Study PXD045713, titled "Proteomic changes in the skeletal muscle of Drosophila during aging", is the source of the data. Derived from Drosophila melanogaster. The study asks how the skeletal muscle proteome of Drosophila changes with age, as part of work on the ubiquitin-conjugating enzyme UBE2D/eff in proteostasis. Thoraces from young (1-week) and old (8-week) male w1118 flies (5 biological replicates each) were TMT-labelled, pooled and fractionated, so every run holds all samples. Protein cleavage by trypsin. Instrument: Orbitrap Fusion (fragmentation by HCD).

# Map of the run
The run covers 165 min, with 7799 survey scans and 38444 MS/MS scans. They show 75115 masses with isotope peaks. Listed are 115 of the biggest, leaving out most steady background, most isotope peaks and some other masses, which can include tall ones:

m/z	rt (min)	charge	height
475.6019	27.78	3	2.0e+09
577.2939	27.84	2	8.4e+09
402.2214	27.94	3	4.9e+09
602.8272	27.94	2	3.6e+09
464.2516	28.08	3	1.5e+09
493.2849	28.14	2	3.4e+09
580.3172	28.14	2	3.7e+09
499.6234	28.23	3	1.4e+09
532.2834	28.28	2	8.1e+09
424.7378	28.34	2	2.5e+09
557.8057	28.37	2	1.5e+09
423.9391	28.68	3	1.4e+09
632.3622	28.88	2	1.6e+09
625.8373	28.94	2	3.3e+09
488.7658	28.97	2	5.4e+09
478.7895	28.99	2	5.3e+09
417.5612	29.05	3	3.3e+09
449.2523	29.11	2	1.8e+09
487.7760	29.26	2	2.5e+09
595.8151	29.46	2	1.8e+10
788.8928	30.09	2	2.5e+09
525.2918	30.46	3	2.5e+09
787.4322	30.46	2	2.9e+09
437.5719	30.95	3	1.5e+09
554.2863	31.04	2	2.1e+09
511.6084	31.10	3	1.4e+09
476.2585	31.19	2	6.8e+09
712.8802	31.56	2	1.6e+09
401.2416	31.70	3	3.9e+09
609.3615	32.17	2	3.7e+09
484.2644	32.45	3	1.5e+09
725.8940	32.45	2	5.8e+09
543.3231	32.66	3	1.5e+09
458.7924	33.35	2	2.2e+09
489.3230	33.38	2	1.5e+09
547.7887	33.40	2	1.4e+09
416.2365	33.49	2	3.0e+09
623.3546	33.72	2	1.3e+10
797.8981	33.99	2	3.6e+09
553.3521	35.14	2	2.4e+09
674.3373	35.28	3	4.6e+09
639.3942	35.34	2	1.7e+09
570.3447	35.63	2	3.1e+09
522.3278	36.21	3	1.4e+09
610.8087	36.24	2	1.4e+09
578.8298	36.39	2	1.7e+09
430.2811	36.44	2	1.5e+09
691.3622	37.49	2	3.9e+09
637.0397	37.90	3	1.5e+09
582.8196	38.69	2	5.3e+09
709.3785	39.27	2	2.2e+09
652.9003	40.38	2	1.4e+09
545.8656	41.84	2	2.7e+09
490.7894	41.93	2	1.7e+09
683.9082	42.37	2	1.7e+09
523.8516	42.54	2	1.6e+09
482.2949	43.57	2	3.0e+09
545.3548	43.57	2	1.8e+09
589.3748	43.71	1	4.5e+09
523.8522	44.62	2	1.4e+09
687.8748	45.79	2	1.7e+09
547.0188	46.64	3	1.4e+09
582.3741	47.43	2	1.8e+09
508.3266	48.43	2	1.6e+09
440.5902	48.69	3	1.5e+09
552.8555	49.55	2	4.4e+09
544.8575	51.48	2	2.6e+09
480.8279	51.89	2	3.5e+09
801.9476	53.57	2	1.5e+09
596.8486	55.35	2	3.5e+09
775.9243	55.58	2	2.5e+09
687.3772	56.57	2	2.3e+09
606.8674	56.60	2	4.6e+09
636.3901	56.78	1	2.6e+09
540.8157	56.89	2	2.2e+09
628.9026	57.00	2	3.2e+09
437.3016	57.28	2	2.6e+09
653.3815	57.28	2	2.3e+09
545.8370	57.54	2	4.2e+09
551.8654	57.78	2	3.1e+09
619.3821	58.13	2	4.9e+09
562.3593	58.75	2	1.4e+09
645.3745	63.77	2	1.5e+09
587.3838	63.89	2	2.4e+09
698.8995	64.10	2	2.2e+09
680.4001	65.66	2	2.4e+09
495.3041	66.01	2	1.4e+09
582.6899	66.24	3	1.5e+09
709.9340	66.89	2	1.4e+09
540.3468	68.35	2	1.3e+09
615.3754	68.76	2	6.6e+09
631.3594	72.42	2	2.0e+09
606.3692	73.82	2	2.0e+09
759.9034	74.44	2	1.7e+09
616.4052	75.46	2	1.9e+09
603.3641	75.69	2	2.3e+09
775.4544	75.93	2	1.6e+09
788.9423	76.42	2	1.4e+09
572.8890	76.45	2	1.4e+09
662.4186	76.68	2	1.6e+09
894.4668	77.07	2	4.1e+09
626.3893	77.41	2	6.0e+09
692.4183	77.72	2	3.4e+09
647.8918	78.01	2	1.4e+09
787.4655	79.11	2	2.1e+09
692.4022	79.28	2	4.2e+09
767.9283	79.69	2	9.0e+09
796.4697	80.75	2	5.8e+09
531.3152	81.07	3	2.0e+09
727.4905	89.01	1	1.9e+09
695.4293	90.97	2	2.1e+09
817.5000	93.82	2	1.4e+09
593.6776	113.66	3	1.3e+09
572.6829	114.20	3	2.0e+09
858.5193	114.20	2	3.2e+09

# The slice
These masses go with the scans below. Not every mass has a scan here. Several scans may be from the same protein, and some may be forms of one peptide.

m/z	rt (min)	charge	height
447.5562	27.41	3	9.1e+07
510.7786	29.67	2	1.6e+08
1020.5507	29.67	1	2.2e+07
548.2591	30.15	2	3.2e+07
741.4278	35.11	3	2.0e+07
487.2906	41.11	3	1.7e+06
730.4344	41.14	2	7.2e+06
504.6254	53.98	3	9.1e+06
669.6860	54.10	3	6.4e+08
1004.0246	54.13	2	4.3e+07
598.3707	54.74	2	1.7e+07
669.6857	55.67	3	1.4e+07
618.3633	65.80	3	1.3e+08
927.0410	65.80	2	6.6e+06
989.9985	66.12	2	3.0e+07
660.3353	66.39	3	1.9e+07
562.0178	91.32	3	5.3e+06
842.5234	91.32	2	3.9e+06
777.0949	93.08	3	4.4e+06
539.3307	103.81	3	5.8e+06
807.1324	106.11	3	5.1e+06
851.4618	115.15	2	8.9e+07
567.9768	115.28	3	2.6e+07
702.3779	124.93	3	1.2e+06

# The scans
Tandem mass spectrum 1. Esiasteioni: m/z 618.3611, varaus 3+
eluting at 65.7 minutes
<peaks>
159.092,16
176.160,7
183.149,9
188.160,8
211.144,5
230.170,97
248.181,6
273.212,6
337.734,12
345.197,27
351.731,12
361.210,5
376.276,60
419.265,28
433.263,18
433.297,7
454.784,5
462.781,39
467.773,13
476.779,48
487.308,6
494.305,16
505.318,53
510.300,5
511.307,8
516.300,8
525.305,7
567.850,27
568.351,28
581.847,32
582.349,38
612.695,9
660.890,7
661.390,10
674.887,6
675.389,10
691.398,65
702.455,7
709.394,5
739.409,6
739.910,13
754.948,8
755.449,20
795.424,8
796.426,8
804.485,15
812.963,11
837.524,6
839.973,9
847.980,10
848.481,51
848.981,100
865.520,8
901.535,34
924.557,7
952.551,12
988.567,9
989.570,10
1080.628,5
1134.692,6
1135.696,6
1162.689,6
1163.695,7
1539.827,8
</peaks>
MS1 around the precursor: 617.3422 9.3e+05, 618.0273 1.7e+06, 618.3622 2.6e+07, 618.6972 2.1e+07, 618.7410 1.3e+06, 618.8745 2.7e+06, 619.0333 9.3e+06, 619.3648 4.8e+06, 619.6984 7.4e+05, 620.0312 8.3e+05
Candidate: [TMT6plex]-DK[TMT6plex]YSPLWEK[TMT6plex]
Conf.: very high, 99%
Lower-ranked matches: none close
Explained peaks:
  230.170 intact tag
  691.398 y3
  376.276 y1
  505.318 y2
  476.779 b4²⁺
  582.349 b6²⁺+i
  901.535 y5
  581.847 b6²⁺
  345.197 b1
  433.263 b3²⁺
  159.092 imm W
  804.485 y4
  467.773 b4-H2O²⁺
  351.731 b2²⁺
  952.551 b4
  675.389 b7²⁺+i
  989.570 y6+i
  183.149 internal PL-CO
  988.567 y6
  754.948 y8²⁺
  516.300 b5-H2O²⁺
  865.520 b3
  702.455 b2
  525.305 b5²⁺
  924.557 a4
  1163.695 b6+i
  674.887 b7²⁺
  1162.689 b6
  487.308 y2-H2O
  739.409 b8²⁺
  1135.696 a6+i
  837.524 a3
  1134.692 a6
  211.144 internal PL

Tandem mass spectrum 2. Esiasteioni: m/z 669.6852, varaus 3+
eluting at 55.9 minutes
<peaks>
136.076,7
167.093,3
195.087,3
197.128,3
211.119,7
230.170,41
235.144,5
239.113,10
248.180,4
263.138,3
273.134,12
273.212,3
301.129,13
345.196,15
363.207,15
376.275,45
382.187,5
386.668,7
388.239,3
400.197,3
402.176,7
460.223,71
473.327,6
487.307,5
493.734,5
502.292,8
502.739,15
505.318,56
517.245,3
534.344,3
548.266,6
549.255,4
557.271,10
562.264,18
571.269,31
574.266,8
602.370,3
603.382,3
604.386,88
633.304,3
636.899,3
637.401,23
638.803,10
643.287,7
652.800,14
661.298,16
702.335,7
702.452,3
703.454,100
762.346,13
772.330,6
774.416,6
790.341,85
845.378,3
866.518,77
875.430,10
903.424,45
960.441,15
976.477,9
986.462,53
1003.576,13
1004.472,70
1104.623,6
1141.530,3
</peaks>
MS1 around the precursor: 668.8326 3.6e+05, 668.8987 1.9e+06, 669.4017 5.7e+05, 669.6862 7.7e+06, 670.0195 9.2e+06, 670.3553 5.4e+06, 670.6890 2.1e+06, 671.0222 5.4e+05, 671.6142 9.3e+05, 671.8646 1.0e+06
Candidate: [TMT6plex]-DDGGSEITHYVVEK[TMT6plex]
Conf.: very high, 99%
Lower-ranked matches: none close
Explained peaks:
  703.454 y4
  604.386 y3
  790.341 b6
  866.518 y5
  460.223 b2
  1004.472 b8
  505.318 y2
  986.462 b8-H2O
  903.424 b7
  376.275 y1
  230.170 intact tag
  571.269 b9²⁺
  562.264 b9-H2O²⁺
  661.298 b5
  345.196 b1
  652.800 b10²⁺
  762.346 a6
  301.129 internal HY
  1003.576 y6
  273.134 internal HY-CO
  875.430 a7
  239.113 internal TH
  976.477 a8
  574.266 b4
  502.292 y6²⁺
  402.176 internal THY
  643.287 b5-H2O
  211.119 internal TH-CO
  702.335 b11²⁺
  136.076 imm Y
  1104.623 y7
  772.330 b6-H2O
  774.416 y12²⁺
  487.307 y2-H2O
  235.144 internal YV-CO
  400.197 internal HYV
  263.138 internal YV
  1141.530 b9
  517.245 b3
  633.304 a5

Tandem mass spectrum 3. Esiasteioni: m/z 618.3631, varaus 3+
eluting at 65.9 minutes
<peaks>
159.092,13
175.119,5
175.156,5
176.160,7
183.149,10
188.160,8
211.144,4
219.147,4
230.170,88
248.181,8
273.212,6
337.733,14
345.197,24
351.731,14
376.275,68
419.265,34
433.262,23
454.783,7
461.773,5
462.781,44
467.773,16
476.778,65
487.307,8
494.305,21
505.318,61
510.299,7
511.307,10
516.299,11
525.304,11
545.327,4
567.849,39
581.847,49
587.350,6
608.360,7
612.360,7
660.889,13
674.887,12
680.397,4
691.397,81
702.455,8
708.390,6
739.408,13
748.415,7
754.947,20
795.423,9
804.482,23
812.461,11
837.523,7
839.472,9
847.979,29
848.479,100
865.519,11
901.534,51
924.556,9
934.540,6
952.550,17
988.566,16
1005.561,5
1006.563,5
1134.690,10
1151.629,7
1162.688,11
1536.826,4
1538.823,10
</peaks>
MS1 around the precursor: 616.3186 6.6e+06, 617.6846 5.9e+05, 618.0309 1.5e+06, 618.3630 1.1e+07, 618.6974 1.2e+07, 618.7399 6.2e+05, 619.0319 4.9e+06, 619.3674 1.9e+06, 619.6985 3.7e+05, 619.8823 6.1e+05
Same precursor as scan 1 and at about the same time. The peaks in common include that scan's b8²⁺, y1, y2, y3, y4, y5, y6 and y8²⁺.
Candidate: [TMT6plex]-DK[TMT6plex]YSPLWEK[TMT6plex]
Conf.: very high, 99%
Lower-ranked matches: none close
Explained peaks:
  230.170 intact tag
  691.397 y3
  376.275 y1
  476.778 b4²⁺
  505.318 y2
  901.534 y5
  581.847 b6²⁺
  345.197 b1
  433.262 b3²⁺
  804.482 y4
  754.947 y8²⁺
  952.550 b4
  467.773 b4-H2O²⁺
  988.566 y6
  351.731 b2²⁺
  739.408 b8²⁺
  159.092 imm W
  674.887 b7²⁺
  865.519 b3
  525.304 b5²⁺
  1162.688 b6
  516.299 b5-H2O²⁺
  183.149 internal PL-CO
  1134.690 a6
  924.556 a4
  702.455 b2
  487.307 y2-H2O
  837.523 a3
  608.360 internal K[TMT6plex]YS
  1151.629 y7
  612.360 parent-H2O³⁺
  934.540 b4-H2O
  211.144 internal PL

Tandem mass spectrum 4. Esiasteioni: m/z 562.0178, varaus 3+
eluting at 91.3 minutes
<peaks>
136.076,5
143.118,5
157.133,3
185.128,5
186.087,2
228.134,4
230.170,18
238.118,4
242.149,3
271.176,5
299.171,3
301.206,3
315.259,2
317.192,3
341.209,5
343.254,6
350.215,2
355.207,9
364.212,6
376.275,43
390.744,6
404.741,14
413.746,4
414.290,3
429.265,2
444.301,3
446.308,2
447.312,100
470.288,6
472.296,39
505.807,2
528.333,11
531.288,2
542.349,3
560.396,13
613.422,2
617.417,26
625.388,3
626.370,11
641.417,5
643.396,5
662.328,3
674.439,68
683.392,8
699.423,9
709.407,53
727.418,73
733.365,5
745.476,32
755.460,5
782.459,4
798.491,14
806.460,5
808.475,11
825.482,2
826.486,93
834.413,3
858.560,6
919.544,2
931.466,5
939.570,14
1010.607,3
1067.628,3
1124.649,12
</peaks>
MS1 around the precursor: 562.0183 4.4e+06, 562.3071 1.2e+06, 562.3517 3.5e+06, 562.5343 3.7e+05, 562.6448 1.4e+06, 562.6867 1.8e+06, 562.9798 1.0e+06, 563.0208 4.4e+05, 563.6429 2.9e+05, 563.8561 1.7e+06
Candidate: [TMT6plex]-LEPGTVLAGGIAK[TMT6plex]
Conf.: very high, 99%
Lower-ranked matches: none close
Explained peaks:
  447.312 y2
  826.486 b6
  727.418 b5
  674.439 y5
  709.407 b5-H2O
  376.275 y1
  472.296 b2
  745.476 y6
  617.417 y4
  230.170 intact tag
  798.491 a6
  939.570 b7
  560.396 y3
  1124.649 b10
  626.370 b4
  808.475 b6-H2O
  699.423 a5
  343.254 b1
  858.560 y7
  185.128 internal LA
  228.134 internal GGI
  1010.607 b8
  1067.628 b9
  242.149 internal LAG
  299.171 internal LAGG
  444.301 a2
  157.133 internal LA-CO
  186.087 internal AGG
  315.259 a1

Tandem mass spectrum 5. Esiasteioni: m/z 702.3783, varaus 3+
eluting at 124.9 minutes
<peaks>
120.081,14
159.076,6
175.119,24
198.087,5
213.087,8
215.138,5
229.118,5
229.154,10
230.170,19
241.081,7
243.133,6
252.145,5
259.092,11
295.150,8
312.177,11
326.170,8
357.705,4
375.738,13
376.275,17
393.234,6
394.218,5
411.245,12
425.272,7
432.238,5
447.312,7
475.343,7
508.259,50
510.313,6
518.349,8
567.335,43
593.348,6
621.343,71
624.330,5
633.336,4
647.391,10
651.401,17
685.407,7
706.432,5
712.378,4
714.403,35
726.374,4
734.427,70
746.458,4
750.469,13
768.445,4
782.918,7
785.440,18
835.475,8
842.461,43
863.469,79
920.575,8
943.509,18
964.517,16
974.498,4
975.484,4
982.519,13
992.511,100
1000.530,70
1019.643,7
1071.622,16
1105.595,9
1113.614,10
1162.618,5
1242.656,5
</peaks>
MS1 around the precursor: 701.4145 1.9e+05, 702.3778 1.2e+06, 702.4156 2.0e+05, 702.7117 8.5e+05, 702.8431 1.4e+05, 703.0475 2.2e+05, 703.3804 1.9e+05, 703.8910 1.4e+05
Candidate: [TMT6plex]-YDILEEIGTGAFGVVHR
Conf.: very high, 99%
Lower-ranked matches: none close
Explained peaks:
  992.511 b6
  863.469 b5
  621.343 b3
  1000.530 y10
  734.427 b4
  508.259 b2
  567.335 y5
  842.461 y8
  714.403 y6
  175.119 y1
  230.170 intact tag
  785.440 y7
  943.509 y9
  964.517 a6
  120.081 imm F
  982.519 y10-H2O
  411.245 y3
  312.177 y2
  259.092 internal EE
  1113.614 y11
  1105.595 b7
  295.150 y2-NH3
  835.475 a5
  241.081 internal EE-H2O
  510.313 y4
  593.348 a3
  393.234 b1
  159.076 internal GT
  243.133 internal LE
  1162.618 b8
  215.138 internal LE-CO
  1242.656 y12
  706.432 a4
  229.118 internal DI
  394.218 y3-NH3
  357.705 y6²⁺
  974.498 b6-H2O

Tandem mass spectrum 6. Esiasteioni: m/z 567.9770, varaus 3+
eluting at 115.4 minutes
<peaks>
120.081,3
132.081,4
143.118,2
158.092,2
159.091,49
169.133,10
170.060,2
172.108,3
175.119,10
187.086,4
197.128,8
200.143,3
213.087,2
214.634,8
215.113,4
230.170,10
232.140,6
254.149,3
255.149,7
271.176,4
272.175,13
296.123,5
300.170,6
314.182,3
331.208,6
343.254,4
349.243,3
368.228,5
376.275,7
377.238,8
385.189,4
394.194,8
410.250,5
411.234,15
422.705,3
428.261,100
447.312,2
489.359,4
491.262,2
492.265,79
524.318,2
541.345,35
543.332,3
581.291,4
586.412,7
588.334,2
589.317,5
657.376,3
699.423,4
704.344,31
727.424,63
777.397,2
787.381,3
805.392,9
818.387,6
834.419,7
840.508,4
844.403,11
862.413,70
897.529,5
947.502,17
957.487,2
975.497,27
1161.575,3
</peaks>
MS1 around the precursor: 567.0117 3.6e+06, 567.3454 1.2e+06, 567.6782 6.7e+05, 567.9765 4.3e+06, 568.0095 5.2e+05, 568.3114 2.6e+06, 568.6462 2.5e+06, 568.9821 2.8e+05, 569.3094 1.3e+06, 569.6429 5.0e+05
Candidate: [TMT6plex]-FDPDTGIWLPVGR
Conf.: very high, 99%
Lower-ranked matches: none close
Explained peaks:
  428.261 y4
  492.265 b2
  862.413 b6
  727.424 y6
  159.091 imm W
  541.345 y5
  704.344 b4
  975.497 b7
  947.502 a7
  411.234 y4-NH3
  272.175 internal IW-CO
  844.403 b6-H2O
  169.133 internal PV-CO
  230.170 intact tag
  175.119 y1
  805.392 b5
  214.634 y4²⁺
  197.128 internal PV
  377.238 b1
  834.419 a6
  331.208 y3
  300.170 internal IW
  232.140 y2
  897.529 y8
  589.317 b3
  410.250 y4-H2O
  271.176 y5²⁺
  215.113 y2-NH3
  840.508 y7
  120.081 imm F
  787.381 b5-H2O
  254.149 internal PVG
  314.182 y3-NH3
  349.243 a1
  1161.575 b8
  158.092 y1-NH3
  957.487 b7-H2O
  213.087 internal DP
  524.318 y5-NH3
  777.397 a5

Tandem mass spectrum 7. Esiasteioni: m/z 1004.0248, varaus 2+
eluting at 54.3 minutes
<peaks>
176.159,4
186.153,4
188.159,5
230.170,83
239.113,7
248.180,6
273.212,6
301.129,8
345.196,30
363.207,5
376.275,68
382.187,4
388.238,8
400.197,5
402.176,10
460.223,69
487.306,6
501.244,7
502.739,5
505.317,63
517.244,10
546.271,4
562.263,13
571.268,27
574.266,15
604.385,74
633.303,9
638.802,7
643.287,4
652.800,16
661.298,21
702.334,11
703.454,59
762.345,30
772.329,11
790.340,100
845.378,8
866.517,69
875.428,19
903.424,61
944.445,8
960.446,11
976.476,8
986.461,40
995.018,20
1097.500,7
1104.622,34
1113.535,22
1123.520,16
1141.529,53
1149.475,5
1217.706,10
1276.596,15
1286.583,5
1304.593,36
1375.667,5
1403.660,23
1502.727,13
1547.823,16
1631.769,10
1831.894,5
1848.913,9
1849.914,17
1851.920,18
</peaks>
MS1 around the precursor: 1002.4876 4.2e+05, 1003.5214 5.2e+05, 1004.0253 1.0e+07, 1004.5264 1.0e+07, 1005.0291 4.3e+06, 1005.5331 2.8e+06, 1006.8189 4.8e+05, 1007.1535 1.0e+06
Same neutral mass as scan 2, at another charge, but 2 min earlier. Recurring here: that scan's b10²⁺, b11²⁺, y1, y2, y3, y4, y5 and y7.
Candidate: [TMT6plex]-DDGGSEITHYVVEK[TMT6plex]
Conf.: very high, 99%
Lower-ranked matches: none close
Explained peaks:
  790.340 b6
  230.170 intact tag
  604.385 y3
  460.223 b2
  866.517 y5
  376.275 y1
  505.317 y2
  903.424 b7
  703.454 y4
  1141.529 b9
  986.461 b8-H2O
  1304.593 b10
  1104.622 y7
  345.196 b1
  762.345 a6
  571.268 b9²⁺
  1403.660 b11
  1113.535 a9
  661.298 b5
  995.018 parent-H2O²⁺
  875.428 a7
  1123.520 b9-H2O
  1547.823 y12
  652.800 b10²⁺
  1276.596 a10
  574.266 b4
  1502.727 b12
  562.263 b9-H2O²⁺
  772.329 b6-H2O
  702.334 b11²⁺
  1631.769 b13
  1217.706 y8
  517.244 b3
  402.176 internal THY
  633.303 a5
  301.129 internal HY
  501.244 internal THYV
  239.113 internal TH
  487.306 y2-H2O
  1375.667 a11
  400.197 internal HYV
  1286.583 b10-H2O
  546.271 a4
  643.287 b5-H2O

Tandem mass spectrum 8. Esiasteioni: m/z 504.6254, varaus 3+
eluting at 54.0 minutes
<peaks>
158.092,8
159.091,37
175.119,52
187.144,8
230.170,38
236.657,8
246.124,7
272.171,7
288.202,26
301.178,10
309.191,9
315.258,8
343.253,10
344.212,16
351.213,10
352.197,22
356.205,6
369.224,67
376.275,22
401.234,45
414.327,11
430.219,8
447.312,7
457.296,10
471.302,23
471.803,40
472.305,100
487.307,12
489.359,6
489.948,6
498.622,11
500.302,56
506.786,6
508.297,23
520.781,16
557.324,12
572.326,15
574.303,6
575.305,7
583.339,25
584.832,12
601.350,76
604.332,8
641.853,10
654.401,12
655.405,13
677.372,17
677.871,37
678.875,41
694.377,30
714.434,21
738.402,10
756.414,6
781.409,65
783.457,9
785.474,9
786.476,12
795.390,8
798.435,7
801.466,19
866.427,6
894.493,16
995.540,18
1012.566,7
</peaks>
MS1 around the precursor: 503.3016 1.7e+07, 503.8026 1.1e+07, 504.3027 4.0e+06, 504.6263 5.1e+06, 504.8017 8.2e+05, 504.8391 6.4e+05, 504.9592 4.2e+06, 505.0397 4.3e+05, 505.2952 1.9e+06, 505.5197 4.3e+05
Candidate: [TMT6plex]-NGVTLSWRPPR
Conf.: very high, 99%
Lower-ranked matches: none close
Explained peaks:
  472.305 a3
  601.350 b4
  369.224 y3
  781.409 y6-NH3
  500.302 b3
  175.119 y1
  401.234 b2
  230.170 intact tag
  159.091 imm W
  694.377 y5-NH3
  583.339 b4-H2O
  508.297 y4-NH3
  352.197 y3-NH3
  714.434 b5
  801.466 b6
  995.540 y8-NH3
  894.493 y7-NH3
  344.212 b1
  572.326 b8²⁺
  584.832 y10²⁺
  498.622 parent-H2O³⁺
  351.213 y3-H2O
  783.457 b6-H2O
  158.092 y1-NH3
  430.219 internal SWR
  272.171 y2
  798.435 y6
  1012.566 y8
  506.786 y8²⁺
  356.205 y5²⁺

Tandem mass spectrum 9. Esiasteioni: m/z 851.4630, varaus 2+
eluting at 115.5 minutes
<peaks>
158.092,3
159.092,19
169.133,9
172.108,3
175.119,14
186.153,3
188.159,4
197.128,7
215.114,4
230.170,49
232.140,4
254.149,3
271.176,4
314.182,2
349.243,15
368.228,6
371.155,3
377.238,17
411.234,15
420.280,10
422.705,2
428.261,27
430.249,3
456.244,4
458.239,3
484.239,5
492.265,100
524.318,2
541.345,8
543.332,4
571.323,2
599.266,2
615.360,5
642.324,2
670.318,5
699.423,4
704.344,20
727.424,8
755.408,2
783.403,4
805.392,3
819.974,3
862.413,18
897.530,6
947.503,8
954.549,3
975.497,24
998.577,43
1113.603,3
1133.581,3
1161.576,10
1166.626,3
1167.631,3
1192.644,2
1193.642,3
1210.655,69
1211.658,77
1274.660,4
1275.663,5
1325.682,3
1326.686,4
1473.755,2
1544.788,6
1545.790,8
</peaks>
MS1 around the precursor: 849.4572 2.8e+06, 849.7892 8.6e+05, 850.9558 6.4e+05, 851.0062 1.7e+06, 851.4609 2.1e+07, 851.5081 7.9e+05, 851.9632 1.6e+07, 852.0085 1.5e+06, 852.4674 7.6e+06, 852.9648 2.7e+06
The same neutral mass as scan 6, at another charge and at about the same time. The peaks in common include that scan's b7, b8, y1, y2, y4, y5, y6 and y8.
Candidate: [TMT6plex]-FDPDTGIWLPVGR
Conf.: very high, 99%
Lower-ranked matches: none close
Explained peaks:
  492.265 b2
  1211.658 y11+i
  1210.655 y11
  230.170 intact tag
  998.577 y9
  428.261 y4
  975.497 b7
  704.344 b4
  159.092 imm W
  862.413 b6
  377.238 b1
  411.234 y4-NH3
  349.243 a1
  175.119 y1
  1161.576 b8
  169.133 internal PV-CO
  947.503 a7
  541.345 y5
  727.424 y6
  197.128 internal PV
  897.530 y8
  670.318 internal PDTGIW
  484.239 internal PDTGI
  1275.663 b9+i
  1326.686 y12+i
  232.140 y2
  1274.660 b9
  215.114 y2-NH3
  371.155 internal PDTG
  158.092 y1-NH3
  1325.682 y12
  1133.581 a8
  805.392 b5
  254.149 internal PVG
  1113.603 y10
  1193.642 y11-H2O+i
  458.239 internal TGIW
  1192.644 y11-H2O
  524.318 y5-NH3
  314.182 y3-NH3

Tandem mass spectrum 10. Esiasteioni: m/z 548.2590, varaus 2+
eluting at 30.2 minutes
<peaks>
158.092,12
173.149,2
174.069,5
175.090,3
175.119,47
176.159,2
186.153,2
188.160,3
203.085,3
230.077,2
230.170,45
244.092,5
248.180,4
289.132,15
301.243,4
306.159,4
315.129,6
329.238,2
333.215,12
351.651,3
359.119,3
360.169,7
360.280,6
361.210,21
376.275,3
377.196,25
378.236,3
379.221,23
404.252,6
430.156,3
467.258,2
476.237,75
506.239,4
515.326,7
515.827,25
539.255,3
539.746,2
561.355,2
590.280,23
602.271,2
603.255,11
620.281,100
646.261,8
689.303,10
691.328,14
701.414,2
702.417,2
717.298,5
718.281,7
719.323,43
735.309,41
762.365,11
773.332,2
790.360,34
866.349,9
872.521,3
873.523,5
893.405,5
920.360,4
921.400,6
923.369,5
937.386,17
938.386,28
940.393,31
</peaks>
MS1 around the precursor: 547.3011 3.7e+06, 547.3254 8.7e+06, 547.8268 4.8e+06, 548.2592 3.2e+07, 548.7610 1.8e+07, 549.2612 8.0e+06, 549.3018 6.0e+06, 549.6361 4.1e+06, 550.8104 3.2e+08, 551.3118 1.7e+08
Candidate: [TMT6plex]-MDNEAMR
Conf.: very high, 99%
Lower-ranked matches: none close
Explained peaks:
  620.281 y5
  476.237 b2
  175.119 y1
  230.170 intact tag
  719.323 b4
  735.309 y6
  790.360 b5
  377.196 y3
  590.280 b3
  361.210 b1
  289.132 y2-NH3
  691.328 a4
  158.092 y1-NH3
  333.215 a1
  762.365 a5
  603.255 y5-NH3
  360.169 y3-NH3
  718.281 y6-NH3
  315.129 internal NEA
  921.400 b6
  893.405 a6
  244.092 internal NE
  717.298 y6-H2O
  506.239 y4
  306.159 y2
  430.156 internal DNEA
  539.255 parent-H2O²⁺
  175.090 internal AM-CO
  203.085 internal AM
  359.119 internal DNE
  230.077 internal DN
  773.332 b5-NH3
  539.746 parent-NH3²⁺
  602.271 y5-H2O

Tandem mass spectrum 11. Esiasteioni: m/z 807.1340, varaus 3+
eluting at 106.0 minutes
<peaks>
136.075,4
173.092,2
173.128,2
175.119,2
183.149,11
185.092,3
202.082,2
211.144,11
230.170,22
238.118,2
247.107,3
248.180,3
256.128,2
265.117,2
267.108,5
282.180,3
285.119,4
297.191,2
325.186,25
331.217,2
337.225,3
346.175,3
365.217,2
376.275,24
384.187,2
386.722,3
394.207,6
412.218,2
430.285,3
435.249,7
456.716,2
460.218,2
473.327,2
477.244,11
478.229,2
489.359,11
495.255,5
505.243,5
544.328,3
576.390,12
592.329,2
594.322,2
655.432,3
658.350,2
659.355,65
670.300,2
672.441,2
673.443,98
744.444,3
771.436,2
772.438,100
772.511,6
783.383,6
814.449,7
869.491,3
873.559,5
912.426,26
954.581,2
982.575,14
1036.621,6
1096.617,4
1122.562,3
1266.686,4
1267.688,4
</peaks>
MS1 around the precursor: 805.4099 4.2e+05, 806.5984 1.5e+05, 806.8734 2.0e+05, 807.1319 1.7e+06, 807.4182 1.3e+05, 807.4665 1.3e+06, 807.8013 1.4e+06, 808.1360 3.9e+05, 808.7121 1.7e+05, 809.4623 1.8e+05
Candidate: [TMT6plex]-TVNDIPINSTVYTVPSLK[TMT6plex]
Conf.: very high, 99%
Lower-ranked matches: none close
Explained peaks:
  772.438 b5
  673.443 y4
  659.355 b4
  325.186 internal PIN
  376.275 y1
  230.170 intact tag
  982.575 b7
  576.390 y3
  183.149 internal IP-CO
  211.144 internal IP
  489.359 y2
  772.511 y5
  1036.621 y7
  873.559 y6
  136.075 imm Y
  1096.617 b8
  1267.688 b10-H2O+i
  1266.686 b10-H2O
  869.491 b6
  337.225 y4²⁺
  247.107 internal YT-H2O
  430.285 b2
  544.328 b3
  744.444 a5
  185.092 internal PS
  655.432 y4-H2O
  202.082 internal NS
  331.217 b1
  412.218 internal PINS
  265.117 internal YT
  954.581 a7

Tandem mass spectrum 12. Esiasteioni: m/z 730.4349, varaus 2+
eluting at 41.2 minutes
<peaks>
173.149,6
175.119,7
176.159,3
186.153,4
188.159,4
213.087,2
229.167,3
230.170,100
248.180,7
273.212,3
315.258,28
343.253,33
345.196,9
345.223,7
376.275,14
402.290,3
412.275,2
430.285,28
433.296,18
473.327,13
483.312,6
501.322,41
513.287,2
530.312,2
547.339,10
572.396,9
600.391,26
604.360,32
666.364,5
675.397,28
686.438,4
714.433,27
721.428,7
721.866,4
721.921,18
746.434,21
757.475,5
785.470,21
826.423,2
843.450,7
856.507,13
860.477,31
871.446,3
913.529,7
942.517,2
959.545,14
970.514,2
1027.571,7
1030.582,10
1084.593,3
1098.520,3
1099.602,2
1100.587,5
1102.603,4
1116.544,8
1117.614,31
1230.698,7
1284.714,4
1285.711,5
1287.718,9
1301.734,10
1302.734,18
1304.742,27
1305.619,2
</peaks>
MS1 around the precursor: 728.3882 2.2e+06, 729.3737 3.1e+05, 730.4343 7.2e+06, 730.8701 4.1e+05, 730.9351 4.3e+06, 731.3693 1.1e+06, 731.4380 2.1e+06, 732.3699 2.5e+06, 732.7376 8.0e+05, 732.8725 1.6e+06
Candidate: [TMT6plex]-ISAVNAAGNGK[TMT6plex]
Conf.: very high, 99%
Lower-ranked matches: none close
Explained peaks:
  230.170 intact tag
  501.322 b3
  343.253 b1
  604.360 y4
  860.477 y7
  1117.614 y10
  430.285 b2
  315.258 a1
  675.397 y5
  714.433 b5
  600.391 b4
  785.470 b6
  746.434 y6
  721.921 parent-NH3²⁺
  433.296 y2
  376.275 y1
  959.545 y8
  473.327 a3
  856.507 b7
  547.339 y3
  1030.582 y9
  572.396 a4
  721.428 parent-H2O²⁺
  1027.571 b9
  913.529 b8
  843.450 y7-NH3
  483.312 b3-H2O
  757.475 a6
  1100.587 y10-NH3
  686.438 a5
  402.290 a2
  1084.593 b10
  530.312 y3-NH3
  412.275 b2-H2O
  1099.602 y10-H2O
  942.517 y8-NH3

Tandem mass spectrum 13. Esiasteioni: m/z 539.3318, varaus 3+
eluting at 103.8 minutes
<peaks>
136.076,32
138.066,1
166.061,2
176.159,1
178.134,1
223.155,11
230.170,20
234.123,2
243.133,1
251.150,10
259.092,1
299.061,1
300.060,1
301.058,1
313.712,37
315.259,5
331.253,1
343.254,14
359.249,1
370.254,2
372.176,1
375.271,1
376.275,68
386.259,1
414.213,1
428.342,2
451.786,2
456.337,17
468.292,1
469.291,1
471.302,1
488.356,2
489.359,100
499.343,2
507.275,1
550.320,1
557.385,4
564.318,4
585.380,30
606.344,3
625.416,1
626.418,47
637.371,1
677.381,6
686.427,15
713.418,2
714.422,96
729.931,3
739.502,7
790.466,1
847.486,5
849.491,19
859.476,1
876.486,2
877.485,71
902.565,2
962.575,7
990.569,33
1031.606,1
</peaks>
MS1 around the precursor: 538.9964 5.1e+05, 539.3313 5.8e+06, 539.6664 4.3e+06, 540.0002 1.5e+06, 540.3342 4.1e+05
Candidate: [TMT6plex]-LIEEYLHLK[TMT6plex]
Conf.: very high, 99%
Lower-ranked matches: none close
Explained peaks:
  489.359 y2
  714.422 b4
  877.485 b5
  376.275 y1
  626.418 y3
  313.712 y3²⁺
  990.569 b6
  136.076 imm Y
  585.380 b3
  230.170 intact tag
  849.491 a5
  456.337 b2
  686.427 a4
  343.254 b1
  223.155 internal LH-CO
  251.150 internal LH
  739.502 y4
  962.575 a6
  315.259 a1
  564.318 b7²⁺
  557.385 a3
  370.254 y4²⁺
  428.342 a2
  902.565 y5
  451.786 y5²⁺
  359.249 y1-NH3
  859.476 b5-H2O
  372.176 internal IEE
  414.213 internal YLH
  259.092 internal EE
  637.371 y8²⁺
  243.133 internal IE
  1031.606 y6

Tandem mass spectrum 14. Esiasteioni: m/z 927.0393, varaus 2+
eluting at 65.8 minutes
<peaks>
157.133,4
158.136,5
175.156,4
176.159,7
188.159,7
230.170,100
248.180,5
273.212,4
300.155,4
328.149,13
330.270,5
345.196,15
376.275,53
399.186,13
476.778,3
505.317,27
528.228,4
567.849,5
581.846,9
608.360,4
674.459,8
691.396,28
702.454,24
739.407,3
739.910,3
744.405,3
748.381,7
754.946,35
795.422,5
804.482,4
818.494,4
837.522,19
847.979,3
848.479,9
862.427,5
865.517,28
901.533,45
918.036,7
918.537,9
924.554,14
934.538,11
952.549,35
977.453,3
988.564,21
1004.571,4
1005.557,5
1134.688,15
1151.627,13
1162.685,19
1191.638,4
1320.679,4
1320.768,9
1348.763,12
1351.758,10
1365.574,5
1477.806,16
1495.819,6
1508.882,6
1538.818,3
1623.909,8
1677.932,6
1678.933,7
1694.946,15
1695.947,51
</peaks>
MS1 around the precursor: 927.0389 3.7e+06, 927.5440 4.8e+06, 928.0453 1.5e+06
Same neutral mass as scan 1, at another charge and at about the same time. Recurring here: that scan's b8²⁺, y1, y2, y3, y4, y5, y6 and y8²⁺.
Candidate: [TMT6plex]-DK[TMT6plex]YSPLWEK[TMT6plex]
Conf.: very high, 99%
Lower-ranked matches: none close
Explained peaks:
  230.170 intact tag
  376.275 y1
  901.533 y5
  754.946 y8²⁺
  952.549 b4
  691.396 y3
  865.517 b3
  505.317 y2
  702.454 b2
  988.564 y6
  837.522 a3
  1162.685 b6
  1477.806 b8
  1134.688 a6
  345.196 b1
  924.554 a4
  1151.627 y7
  1348.763 b7
  934.538 b4-H2O
  1320.768 a7
  581.846 b6²⁺
  918.537 parent-H2O²⁺+i
  674.459 a2
  918.036 parent-H2O²⁺
  1508.882 y8
  608.360 internal K[TMT6plex]YS
  804.482 y4
  476.778 b4²⁺
  739.910 b8²⁺+i
  739.407 b8²⁺

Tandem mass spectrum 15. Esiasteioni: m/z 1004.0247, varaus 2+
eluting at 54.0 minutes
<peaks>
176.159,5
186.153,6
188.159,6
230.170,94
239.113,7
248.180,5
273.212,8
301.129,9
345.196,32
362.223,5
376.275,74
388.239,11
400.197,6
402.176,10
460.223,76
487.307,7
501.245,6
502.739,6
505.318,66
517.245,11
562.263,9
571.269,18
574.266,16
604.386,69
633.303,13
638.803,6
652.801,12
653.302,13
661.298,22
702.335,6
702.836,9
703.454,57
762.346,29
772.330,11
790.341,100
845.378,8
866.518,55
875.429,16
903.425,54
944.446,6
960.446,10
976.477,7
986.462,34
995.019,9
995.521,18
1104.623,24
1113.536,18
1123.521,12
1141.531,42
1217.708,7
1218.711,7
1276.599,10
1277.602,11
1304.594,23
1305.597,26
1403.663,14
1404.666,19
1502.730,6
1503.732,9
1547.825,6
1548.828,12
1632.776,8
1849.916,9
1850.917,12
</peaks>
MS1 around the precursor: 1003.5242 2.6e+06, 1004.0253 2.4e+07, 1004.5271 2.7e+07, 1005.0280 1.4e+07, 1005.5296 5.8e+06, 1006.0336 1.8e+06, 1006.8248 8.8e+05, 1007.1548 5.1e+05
Same precursor as scan 7 and at about the same time. Shared peaks include that scan's y1, y2, y3, y4, y5, y7, y8 and y12.
Candidate: [TMT6plex]-DDGGSEITHYVVEK[TMT6plex]
Conf.: very high, 99%
Lower-ranked matches: none close
Explained peaks:
  790.341 b6
  230.170 intact tag
  460.223 b2
  376.275 y1
  604.386 y3
  505.318 y2
  703.454 y4
  866.518 y5
  903.425 b7
  1141.531 b9
  986.462 b8-H2O
  345.196 b1
  762.346 a6
  1305.597 b10+i
  1104.623 y7
  1304.594 b10
  661.298 b5
  1404.666 b11+i
  1113.536 a9
  995.521 parent-H2O²⁺+i
  571.269 b9²⁺
  574.266 b4
  875.429 a7
  1403.663 b11
  633.303 a5
  653.302 b10²⁺+i
  1123.521 b9-H2O
  652.801 b10²⁺
  1548.828 y12+i
  772.330 b6-H2O
  1277.602 a10+i
  517.245 b3
  402.176 internal THY
  1276.599 a10
  562.263 b9-H2O²⁺
  995.019 parent-H2O²⁺
  702.836 b11²⁺+i
  301.129 internal HY
  1503.732 b12+i
  239.113 internal TH
  1218.711 y8+i
  487.307 y2-H2O
  1217.708 y8
  1547.825 y12
  702.335 b11²⁺
  1502.730 b12
  400.197 internal HYV
  501.245 internal THYV

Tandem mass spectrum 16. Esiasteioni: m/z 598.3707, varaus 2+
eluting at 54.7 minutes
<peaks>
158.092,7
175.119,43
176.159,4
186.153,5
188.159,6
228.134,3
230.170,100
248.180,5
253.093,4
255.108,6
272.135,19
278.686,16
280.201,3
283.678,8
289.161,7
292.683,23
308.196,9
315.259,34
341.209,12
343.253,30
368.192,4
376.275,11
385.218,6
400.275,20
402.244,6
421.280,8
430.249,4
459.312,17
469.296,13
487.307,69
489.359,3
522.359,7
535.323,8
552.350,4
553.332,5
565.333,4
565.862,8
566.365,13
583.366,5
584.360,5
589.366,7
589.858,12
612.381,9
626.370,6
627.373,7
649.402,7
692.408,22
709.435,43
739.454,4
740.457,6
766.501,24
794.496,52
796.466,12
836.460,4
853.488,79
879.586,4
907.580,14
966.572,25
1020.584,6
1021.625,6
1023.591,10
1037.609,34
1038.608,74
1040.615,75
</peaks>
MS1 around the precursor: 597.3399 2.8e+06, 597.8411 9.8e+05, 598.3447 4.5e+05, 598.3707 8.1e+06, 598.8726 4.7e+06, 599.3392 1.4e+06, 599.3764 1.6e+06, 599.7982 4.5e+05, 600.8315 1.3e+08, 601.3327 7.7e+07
Candidate: [TMT6plex]-IGSPPIINR
Conf.: very high, 99%
Lower-ranked matches: none close
Explained peaks:
  230.170 intact tag
  853.488 y8
  487.307 b3
  794.496 b6
  175.119 y1
  709.435 y6
  315.259 a1
  343.253 b1
  766.501 a6
  692.408 y6-NH3
  400.275 b2
  272.135 y2-NH3
  459.312 a3
  907.580 b7
  469.296 b3-H2O
  796.466 y7
  589.858 parent-NH3²⁺
  308.196 internal PPI
  612.381 y5
  421.280 internal PPII
  535.323 internal PPIIN
  289.161 y2
  589.366 parent-H2O²⁺
  158.092 y1-NH3
  385.218 y3-NH3
  1021.625 b8
  402.244 y3
  584.360 b4
  836.460 y8-NH3
  879.586 a7
  228.134 internal IN

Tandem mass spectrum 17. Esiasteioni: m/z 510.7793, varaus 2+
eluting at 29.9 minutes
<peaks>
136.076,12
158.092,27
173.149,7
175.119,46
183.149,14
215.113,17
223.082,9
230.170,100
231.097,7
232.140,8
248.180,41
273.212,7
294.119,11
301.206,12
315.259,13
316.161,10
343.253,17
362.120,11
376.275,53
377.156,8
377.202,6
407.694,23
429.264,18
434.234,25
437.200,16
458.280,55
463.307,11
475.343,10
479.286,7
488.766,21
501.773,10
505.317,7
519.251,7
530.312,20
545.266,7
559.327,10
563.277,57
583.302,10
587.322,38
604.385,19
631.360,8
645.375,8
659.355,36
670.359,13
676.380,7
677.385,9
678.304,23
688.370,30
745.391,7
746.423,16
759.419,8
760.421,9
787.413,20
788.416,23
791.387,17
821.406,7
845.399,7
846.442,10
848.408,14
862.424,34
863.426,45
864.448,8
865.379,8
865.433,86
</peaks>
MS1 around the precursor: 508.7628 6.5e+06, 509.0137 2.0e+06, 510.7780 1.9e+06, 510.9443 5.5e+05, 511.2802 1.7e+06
Candidate: [TMT6plex]-LDETTGR
Conf.: very high, 99%
Lower-ranked matches: none close
Explained peaks:
  230.170 intact tag
  563.277 y5
  458.280 b2
  175.119 y1
  587.322 b3
  688.370 b4
  158.092 y1-NH3
  434.234 y4
  678.304 y6
  215.113 y2-NH3
  343.253 b1
  670.359 b4-H2O
  315.259 a1
  559.327 a3
  846.442 b6
  501.773 parent-H2O²⁺
  316.161 y3-NH3
  232.140 y2
  545.266 y5-H2O

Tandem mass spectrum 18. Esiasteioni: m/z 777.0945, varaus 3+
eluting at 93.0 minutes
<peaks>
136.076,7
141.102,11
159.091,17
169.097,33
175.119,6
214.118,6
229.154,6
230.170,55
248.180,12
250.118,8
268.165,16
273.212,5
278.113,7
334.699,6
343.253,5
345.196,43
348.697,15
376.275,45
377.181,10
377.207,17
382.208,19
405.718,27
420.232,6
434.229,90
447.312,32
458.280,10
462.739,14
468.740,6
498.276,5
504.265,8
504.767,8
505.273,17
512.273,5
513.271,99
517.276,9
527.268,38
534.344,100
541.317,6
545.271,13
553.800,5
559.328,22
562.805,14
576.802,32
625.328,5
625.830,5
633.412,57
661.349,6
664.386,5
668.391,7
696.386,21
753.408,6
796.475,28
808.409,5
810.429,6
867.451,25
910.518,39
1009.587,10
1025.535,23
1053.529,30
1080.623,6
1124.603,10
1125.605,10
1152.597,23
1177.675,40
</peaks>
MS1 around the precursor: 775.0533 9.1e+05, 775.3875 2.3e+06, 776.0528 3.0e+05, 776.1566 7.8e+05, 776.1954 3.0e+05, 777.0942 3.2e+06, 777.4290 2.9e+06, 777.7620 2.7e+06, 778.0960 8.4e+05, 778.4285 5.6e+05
Candidate: [TMT6plex]-DLTHGGGWVPAVNYVSAK[TMT6plex]
Conf.: very high, 99%
Lower-ranked matches: none close
Explained peaks:
  534.344 y3
  434.229 b7²⁺
  633.412 y4
  230.170 intact tag
  376.275 y1
  345.196 b1
  1177.675 y9
  910.518 y6
  527.268 b8²⁺
  169.097 internal PA
  447.312 y2
  576.802 b9²⁺
  1053.529 b8
  796.475 y5
  405.718 b6²⁺
  867.451 b7
  1025.535 a8
  1152.597 b9
  559.328 b3
  696.386 b4
  382.208 internal PAVN
  159.091 imm W
  377.207 b5²⁺
  268.165 internal VPA
  348.697 b4²⁺
  545.271 internal PAVNY
  141.102 internal PA-CO
  1009.587 y7
  377.181 internal VNY
  458.280 b2
  1125.605 a9+i
  1124.603 a9
  250.118 internal NY-CO
  668.391 a4
  278.113 internal NY
  136.076 imm Y
  1080.623 y8
  541.317 b3-H2O
  214.118 internal VN
  810.429 b6
  753.408 b5
  625.830 b10²⁺+i
  625.328 b10²⁺

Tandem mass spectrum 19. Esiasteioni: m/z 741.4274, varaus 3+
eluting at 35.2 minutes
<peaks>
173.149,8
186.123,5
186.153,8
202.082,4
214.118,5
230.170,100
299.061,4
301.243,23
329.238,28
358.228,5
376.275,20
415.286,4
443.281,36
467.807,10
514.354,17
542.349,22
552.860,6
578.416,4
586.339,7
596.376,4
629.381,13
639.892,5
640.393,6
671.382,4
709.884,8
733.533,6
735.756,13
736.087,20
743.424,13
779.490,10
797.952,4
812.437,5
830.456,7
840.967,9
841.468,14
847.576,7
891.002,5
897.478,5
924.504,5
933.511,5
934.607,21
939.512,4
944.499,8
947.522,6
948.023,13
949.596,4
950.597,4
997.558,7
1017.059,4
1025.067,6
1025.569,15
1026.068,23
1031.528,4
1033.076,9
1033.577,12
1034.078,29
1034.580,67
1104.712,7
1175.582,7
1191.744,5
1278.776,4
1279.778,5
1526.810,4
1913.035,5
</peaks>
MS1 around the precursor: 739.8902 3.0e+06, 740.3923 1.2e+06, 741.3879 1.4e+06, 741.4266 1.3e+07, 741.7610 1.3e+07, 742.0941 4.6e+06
Candidate: [TMT6plex]-VNVSNSNSSGISNK[TMT6plex]K[TMT6plex]
Conf.: very high, 99%
Lower-ranked matches: none close
Explained peaks:
  230.170 intact tag
  443.281 b2
  329.238 b1
  301.243 a1
  542.349 b3
  934.607 y4
  736.087 parent-NH3³⁺+i
  376.275 y1
  514.354 a3
  841.468 y12²⁺+i
  629.381 b4
  948.023 y14²⁺+i
  735.756 parent-NH3³⁺
  743.424 b5
  467.807 y4²⁺
  840.967 y12²⁺
  944.499 b7
  830.456 b6
  1104.712 y6
  847.576 y3
  1175.582 b10
  552.860 y6²⁺
  947.522 y14²⁺
  733.533 y2
  640.393 y8²⁺+i
  1191.744 y7
  186.123 internal NV-CO
  214.118 internal NV
  639.892 y8²⁺
  1279.778 y8+i
  415.286 a2
  1278.776 y8
  596.376 y7²⁺
  202.082 internal SN
  1031.528 b8

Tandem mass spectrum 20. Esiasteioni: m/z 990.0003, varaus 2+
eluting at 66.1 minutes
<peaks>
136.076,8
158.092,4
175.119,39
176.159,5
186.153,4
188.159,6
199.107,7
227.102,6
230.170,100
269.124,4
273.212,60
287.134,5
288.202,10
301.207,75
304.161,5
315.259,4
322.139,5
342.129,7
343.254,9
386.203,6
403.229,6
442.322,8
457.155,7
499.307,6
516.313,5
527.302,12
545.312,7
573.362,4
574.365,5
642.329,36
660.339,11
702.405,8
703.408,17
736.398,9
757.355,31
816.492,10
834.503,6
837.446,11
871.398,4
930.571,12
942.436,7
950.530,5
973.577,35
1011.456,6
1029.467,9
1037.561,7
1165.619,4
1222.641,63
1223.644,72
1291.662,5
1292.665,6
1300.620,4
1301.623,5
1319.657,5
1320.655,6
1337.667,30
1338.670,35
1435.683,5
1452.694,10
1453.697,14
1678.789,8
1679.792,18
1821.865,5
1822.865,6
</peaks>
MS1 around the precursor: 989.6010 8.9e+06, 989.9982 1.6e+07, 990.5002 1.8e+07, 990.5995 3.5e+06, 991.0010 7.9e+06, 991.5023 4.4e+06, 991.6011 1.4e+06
Candidate: [TMT6plex]-APEDDGGASITGYIVER
Conf.: very high, 99%
Lower-ranked matches: none close
Explained peaks:
  230.170 intact tag
  301.207 b1
  1223.644 y12+i
  1222.641 y12
  273.212 a1
  175.119 y1
  642.329 b4
  1338.670 y13+i
  757.355 b5
  1337.667 y13
  1453.697 y14+i
  527.302 b3
  837.446 y7
  1452.694 y14
  736.398 y6
  1029.467 b9
  1678.789 y16
  136.076 imm Y
  342.129 internal PED
  1037.561 y9
  457.155 internal PEDD
  199.107 internal PE-CO
  942.436 b8
  227.102 internal PE
  1320.655 y13-H2O+i
  1011.456 b9-H2O
  499.307 a3
  403.229 y3
  386.203 y3-NH3
  322.139 internal TGY
  950.530 y8
  304.161 y2
  1319.657 y13-H2O
  287.134 y2-NH3
  1301.623 b12+i
  516.313 y4
  1300.620 b12
  871.398 b7
  1165.619 y11
  158.092 y1-NH3

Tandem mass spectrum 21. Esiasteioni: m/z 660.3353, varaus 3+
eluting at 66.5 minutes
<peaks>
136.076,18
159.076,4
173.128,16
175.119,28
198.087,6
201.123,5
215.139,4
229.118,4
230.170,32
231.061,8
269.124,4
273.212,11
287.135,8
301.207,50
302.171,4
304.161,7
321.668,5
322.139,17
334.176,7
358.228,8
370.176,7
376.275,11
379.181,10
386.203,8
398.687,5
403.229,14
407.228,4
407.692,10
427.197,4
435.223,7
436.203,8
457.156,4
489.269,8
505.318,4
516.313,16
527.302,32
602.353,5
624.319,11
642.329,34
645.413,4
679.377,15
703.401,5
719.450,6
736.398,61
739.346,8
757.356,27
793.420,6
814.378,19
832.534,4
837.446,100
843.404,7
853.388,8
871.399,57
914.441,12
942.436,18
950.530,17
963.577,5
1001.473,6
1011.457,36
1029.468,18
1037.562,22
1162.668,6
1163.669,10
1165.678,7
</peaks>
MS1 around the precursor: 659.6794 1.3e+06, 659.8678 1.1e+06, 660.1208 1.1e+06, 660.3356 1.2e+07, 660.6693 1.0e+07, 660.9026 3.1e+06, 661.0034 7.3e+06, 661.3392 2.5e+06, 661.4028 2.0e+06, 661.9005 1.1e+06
The same neutral mass as scan 20, in a different charge state and at about the same time. The peaks in common include that scan's y1, y2, y3, y4, y6, y7, y8 and y9.
Candidate: [TMT6plex]-APEDDGGASITGYIVER
Conf.: very high, 99%
Lower-ranked matches: none close
Explained peaks:
  837.446 y7
  736.398 y6
  871.399 b7
  301.207 b1
  1011.457 b9-H2O
  642.329 b4
  230.170 intact tag
  527.302 b3
  175.119 y1
  757.356 b5
  1037.562 y9
  814.378 b6
  942.436 b8
  136.076 imm Y
  1029.468 b9
  322.139 internal TGY
  950.530 y8
  516.313 y4
  173.128 internal SI-CO
  679.377 y5
  403.229 y3
  914.441 a8
  624.319 b4-H2O
  273.212 a1
  231.061 internal DD
  853.388 b7-H2O
  386.203 y3-NH3
  739.346 b5-H2O
  287.135 y2-NH3
  435.223 internal ITGY
  334.176 internal GYI
  843.404 a7
  304.161 y2
  1001.473 a9
  201.123 internal SI
  229.118 internal VE
  457.156 internal PEDD
  302.171 internal SIT
  215.139 internal IT
  159.076 internal AS
Likely co-fragmented peptide: [TMT6plex]-QMLTLEK[TMT6plex] (2+), giving y1 376.275, b2 489.269, y2 505.318, b3 602.353, b4 703.401, y4 719.450, y5 832.534, y6 963.577

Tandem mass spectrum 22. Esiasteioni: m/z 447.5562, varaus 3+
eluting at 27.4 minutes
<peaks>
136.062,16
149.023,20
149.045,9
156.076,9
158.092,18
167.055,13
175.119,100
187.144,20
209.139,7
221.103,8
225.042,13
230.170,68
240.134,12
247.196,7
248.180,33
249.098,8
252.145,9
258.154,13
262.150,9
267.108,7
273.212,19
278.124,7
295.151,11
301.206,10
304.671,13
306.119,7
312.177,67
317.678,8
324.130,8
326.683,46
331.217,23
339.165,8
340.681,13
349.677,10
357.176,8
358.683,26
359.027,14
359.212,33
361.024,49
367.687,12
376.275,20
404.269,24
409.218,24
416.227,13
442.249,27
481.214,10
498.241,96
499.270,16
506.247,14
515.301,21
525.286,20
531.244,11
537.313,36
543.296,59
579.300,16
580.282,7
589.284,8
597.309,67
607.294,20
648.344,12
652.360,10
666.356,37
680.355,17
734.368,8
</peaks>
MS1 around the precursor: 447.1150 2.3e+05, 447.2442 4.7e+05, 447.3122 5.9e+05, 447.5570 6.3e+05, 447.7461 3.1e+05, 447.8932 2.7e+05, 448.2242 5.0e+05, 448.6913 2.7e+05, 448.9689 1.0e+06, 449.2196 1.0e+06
Candidate: [TMT6plex]-EM[Oxidation]THVGEHR
Conf.: very high, 99%
Lower-ranked matches: none close
Explained peaks:
  175.119 y1
  498.241 y4
  230.170 intact tag
  312.177 y2
  597.309 y5
  543.296 b3-CH4SO
  359.212 b1
  442.249 b2-CH4SO
  358.683 y6-H2O²⁺
  331.217 a1
  607.294 b3
  158.092 y1-NH3
  680.355 b4-CH4SO
  579.300 a3
  506.247 b2
  367.687 y6²⁺
  295.151 y2-NH3
  481.214 y4-NH3
  589.284 b3-H2O
  324.130 internal GEH
  734.368 y6
  306.119 internal GEH-H2O
  580.282 y5-NH3

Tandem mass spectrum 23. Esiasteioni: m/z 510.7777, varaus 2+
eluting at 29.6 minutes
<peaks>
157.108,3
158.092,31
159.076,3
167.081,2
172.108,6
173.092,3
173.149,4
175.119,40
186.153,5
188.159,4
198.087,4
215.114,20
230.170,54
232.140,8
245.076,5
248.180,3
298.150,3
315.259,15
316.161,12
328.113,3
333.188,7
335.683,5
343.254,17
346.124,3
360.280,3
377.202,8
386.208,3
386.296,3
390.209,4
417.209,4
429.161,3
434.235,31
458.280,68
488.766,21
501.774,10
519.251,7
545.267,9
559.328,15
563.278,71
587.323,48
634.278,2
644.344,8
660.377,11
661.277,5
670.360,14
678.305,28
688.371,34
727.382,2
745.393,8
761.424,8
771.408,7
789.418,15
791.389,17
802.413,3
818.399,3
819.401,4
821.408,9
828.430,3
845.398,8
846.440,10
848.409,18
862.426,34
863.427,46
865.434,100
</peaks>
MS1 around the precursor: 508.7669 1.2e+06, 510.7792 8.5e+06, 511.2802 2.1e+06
The same precursor as scan 17 and at about the same time. The peaks in common include that scan's b3, b4, b6, y1, y2, y4, y5 and y6.
Candidate: [TMT6plex]-LDETTGR
Conf.: very high, 99%
Lower-ranked matches: none close
Explained peaks:
  563.278 y5
  458.280 b2
  230.170 intact tag
  587.323 b3
  175.119 y1
  688.371 b4
  158.092 y1-NH3
  434.235 y4
  678.305 y6
  215.114 y2-NH3
  343.254 b1
  789.418 b5
  559.328 a3
  315.259 a1
  670.360 b4-H2O
  316.161 y3-NH3
  660.377 a4
  501.774 parent-H2O²⁺
  846.440 b6
  545.267 y5-H2O
  761.424 a5
  232.140 y2
  333.188 y3
  771.408 b5-H2O
  245.076 internal DE
  661.277 y6-NH3
  417.209 y4-NH3
  328.113 internal DET-H2O
  828.430 b6-H2O
  159.076 internal TG
  346.124 internal DET
  157.108 y1-H2O

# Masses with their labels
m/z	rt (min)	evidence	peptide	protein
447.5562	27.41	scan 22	[TMT6plex]-EM[Oxidation]THVGEHR	CG11334
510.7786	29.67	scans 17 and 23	[TMT6plex]-LDETTGR	Bent, isoform I (L0MN91)
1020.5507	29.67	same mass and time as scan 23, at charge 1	[TMT6plex]-LDETTGR	Bent, isoform I (L0MN91)
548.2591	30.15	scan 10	[TMT6plex]-MDNEAMR	Bent, isoform I (L0MN91)
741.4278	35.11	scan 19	[TMT6plex]-VNVSNSNSSGISNK[TMT6plex]K[TMT6plex]	Bent, isoform I (L0MN91)
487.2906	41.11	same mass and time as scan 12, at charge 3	[TMT6plex]-ISAVNAAGNGK[TMT6plex]	Bent, isoform I (L0MN91)
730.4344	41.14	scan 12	[TMT6plex]-ISAVNAAGNGK[TMT6plex]	Bent, isoform I (L0MN91)
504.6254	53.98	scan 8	[TMT6plex]-NGVTLSWRPPR	Bent, isoform I (L0MN91)
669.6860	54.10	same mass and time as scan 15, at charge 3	[TMT6plex]-DDGGSEITHYVVEK[TMT6plex]	Bent, isoform I (L0MN91)
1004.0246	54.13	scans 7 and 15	[TMT6plex]-DDGGSEITHYVVEK[TMT6plex]	Bent, isoform I (L0MN91)
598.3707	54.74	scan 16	[TMT6plex]-IGSPPIINR	Bent, isoform I (L0MN91)
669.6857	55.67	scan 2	[TMT6plex]-DDGGSEITHYVVEK[TMT6plex]	Bent, isoform I (L0MN91)
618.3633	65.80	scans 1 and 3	[TMT6plex]-DK[TMT6plex]YSPLWEK[TMT6plex]	Bent, isoform I (L0MN91)
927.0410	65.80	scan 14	[TMT6plex]-DK[TMT6plex]YSPLWEK[TMT6plex]	Bent, isoform I (L0MN91)
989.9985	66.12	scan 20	[TMT6plex]-APEDDGGASITGYIVER	Bent, isoform I (L0MN91)
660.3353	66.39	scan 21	[TMT6plex]-APEDDGGASITGYIVER	Bent, isoform I (L0MN91)
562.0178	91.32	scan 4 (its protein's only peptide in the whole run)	[TMT6plex]-LEPGTVLAGGIAK[TMT6plex]	heph (rests on one peptide)
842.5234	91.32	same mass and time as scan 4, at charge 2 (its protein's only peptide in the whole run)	[TMT6plex]-LEPGTVLAGGIAK[TMT6plex]	heph (rests on one peptide)
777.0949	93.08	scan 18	[TMT6plex]-DLTHGGGWVPAVNYVSAK[TMT6plex]	Bent, isoform I (L0MN91)
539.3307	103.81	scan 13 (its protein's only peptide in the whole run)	[TMT6plex]-LIEEYLHLK[TMT6plex]	CG7872 (rests on one peptide)
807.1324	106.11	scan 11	[TMT6plex]-TVNDIPINSTVYTVPSLK[TMT6plex]	Bent, isoform I (L0MN91)
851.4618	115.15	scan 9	[TMT6plex]-FDPDTGIWLPVGR	Bent, isoform I (L0MN91)
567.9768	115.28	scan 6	[TMT6plex]-FDPDTGIWLPVGR	Bent, isoform I (L0MN91)
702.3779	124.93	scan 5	[TMT6plex]-YDILEEIGTGAFGVVHR	Bent, isoform I (L0MN91)

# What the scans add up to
- Scans 1, 2, 3, 5, 6, 7, 8, 9, 10, 11, 12, 14, 15, 16, 17, 18, 19, 20, 21 and 23: 13 peptides of Bent, isoform I (bt, L0MN91). These scans cover residues 3944-3960, 4457-4469, 4557-4565, 5046-5052, 5329-5349, 5932-5949, 6069-6079, 6406-6416, 6440-6457, 7277-7285, 7922-7938 and 8516-8530 of its 8866 residues.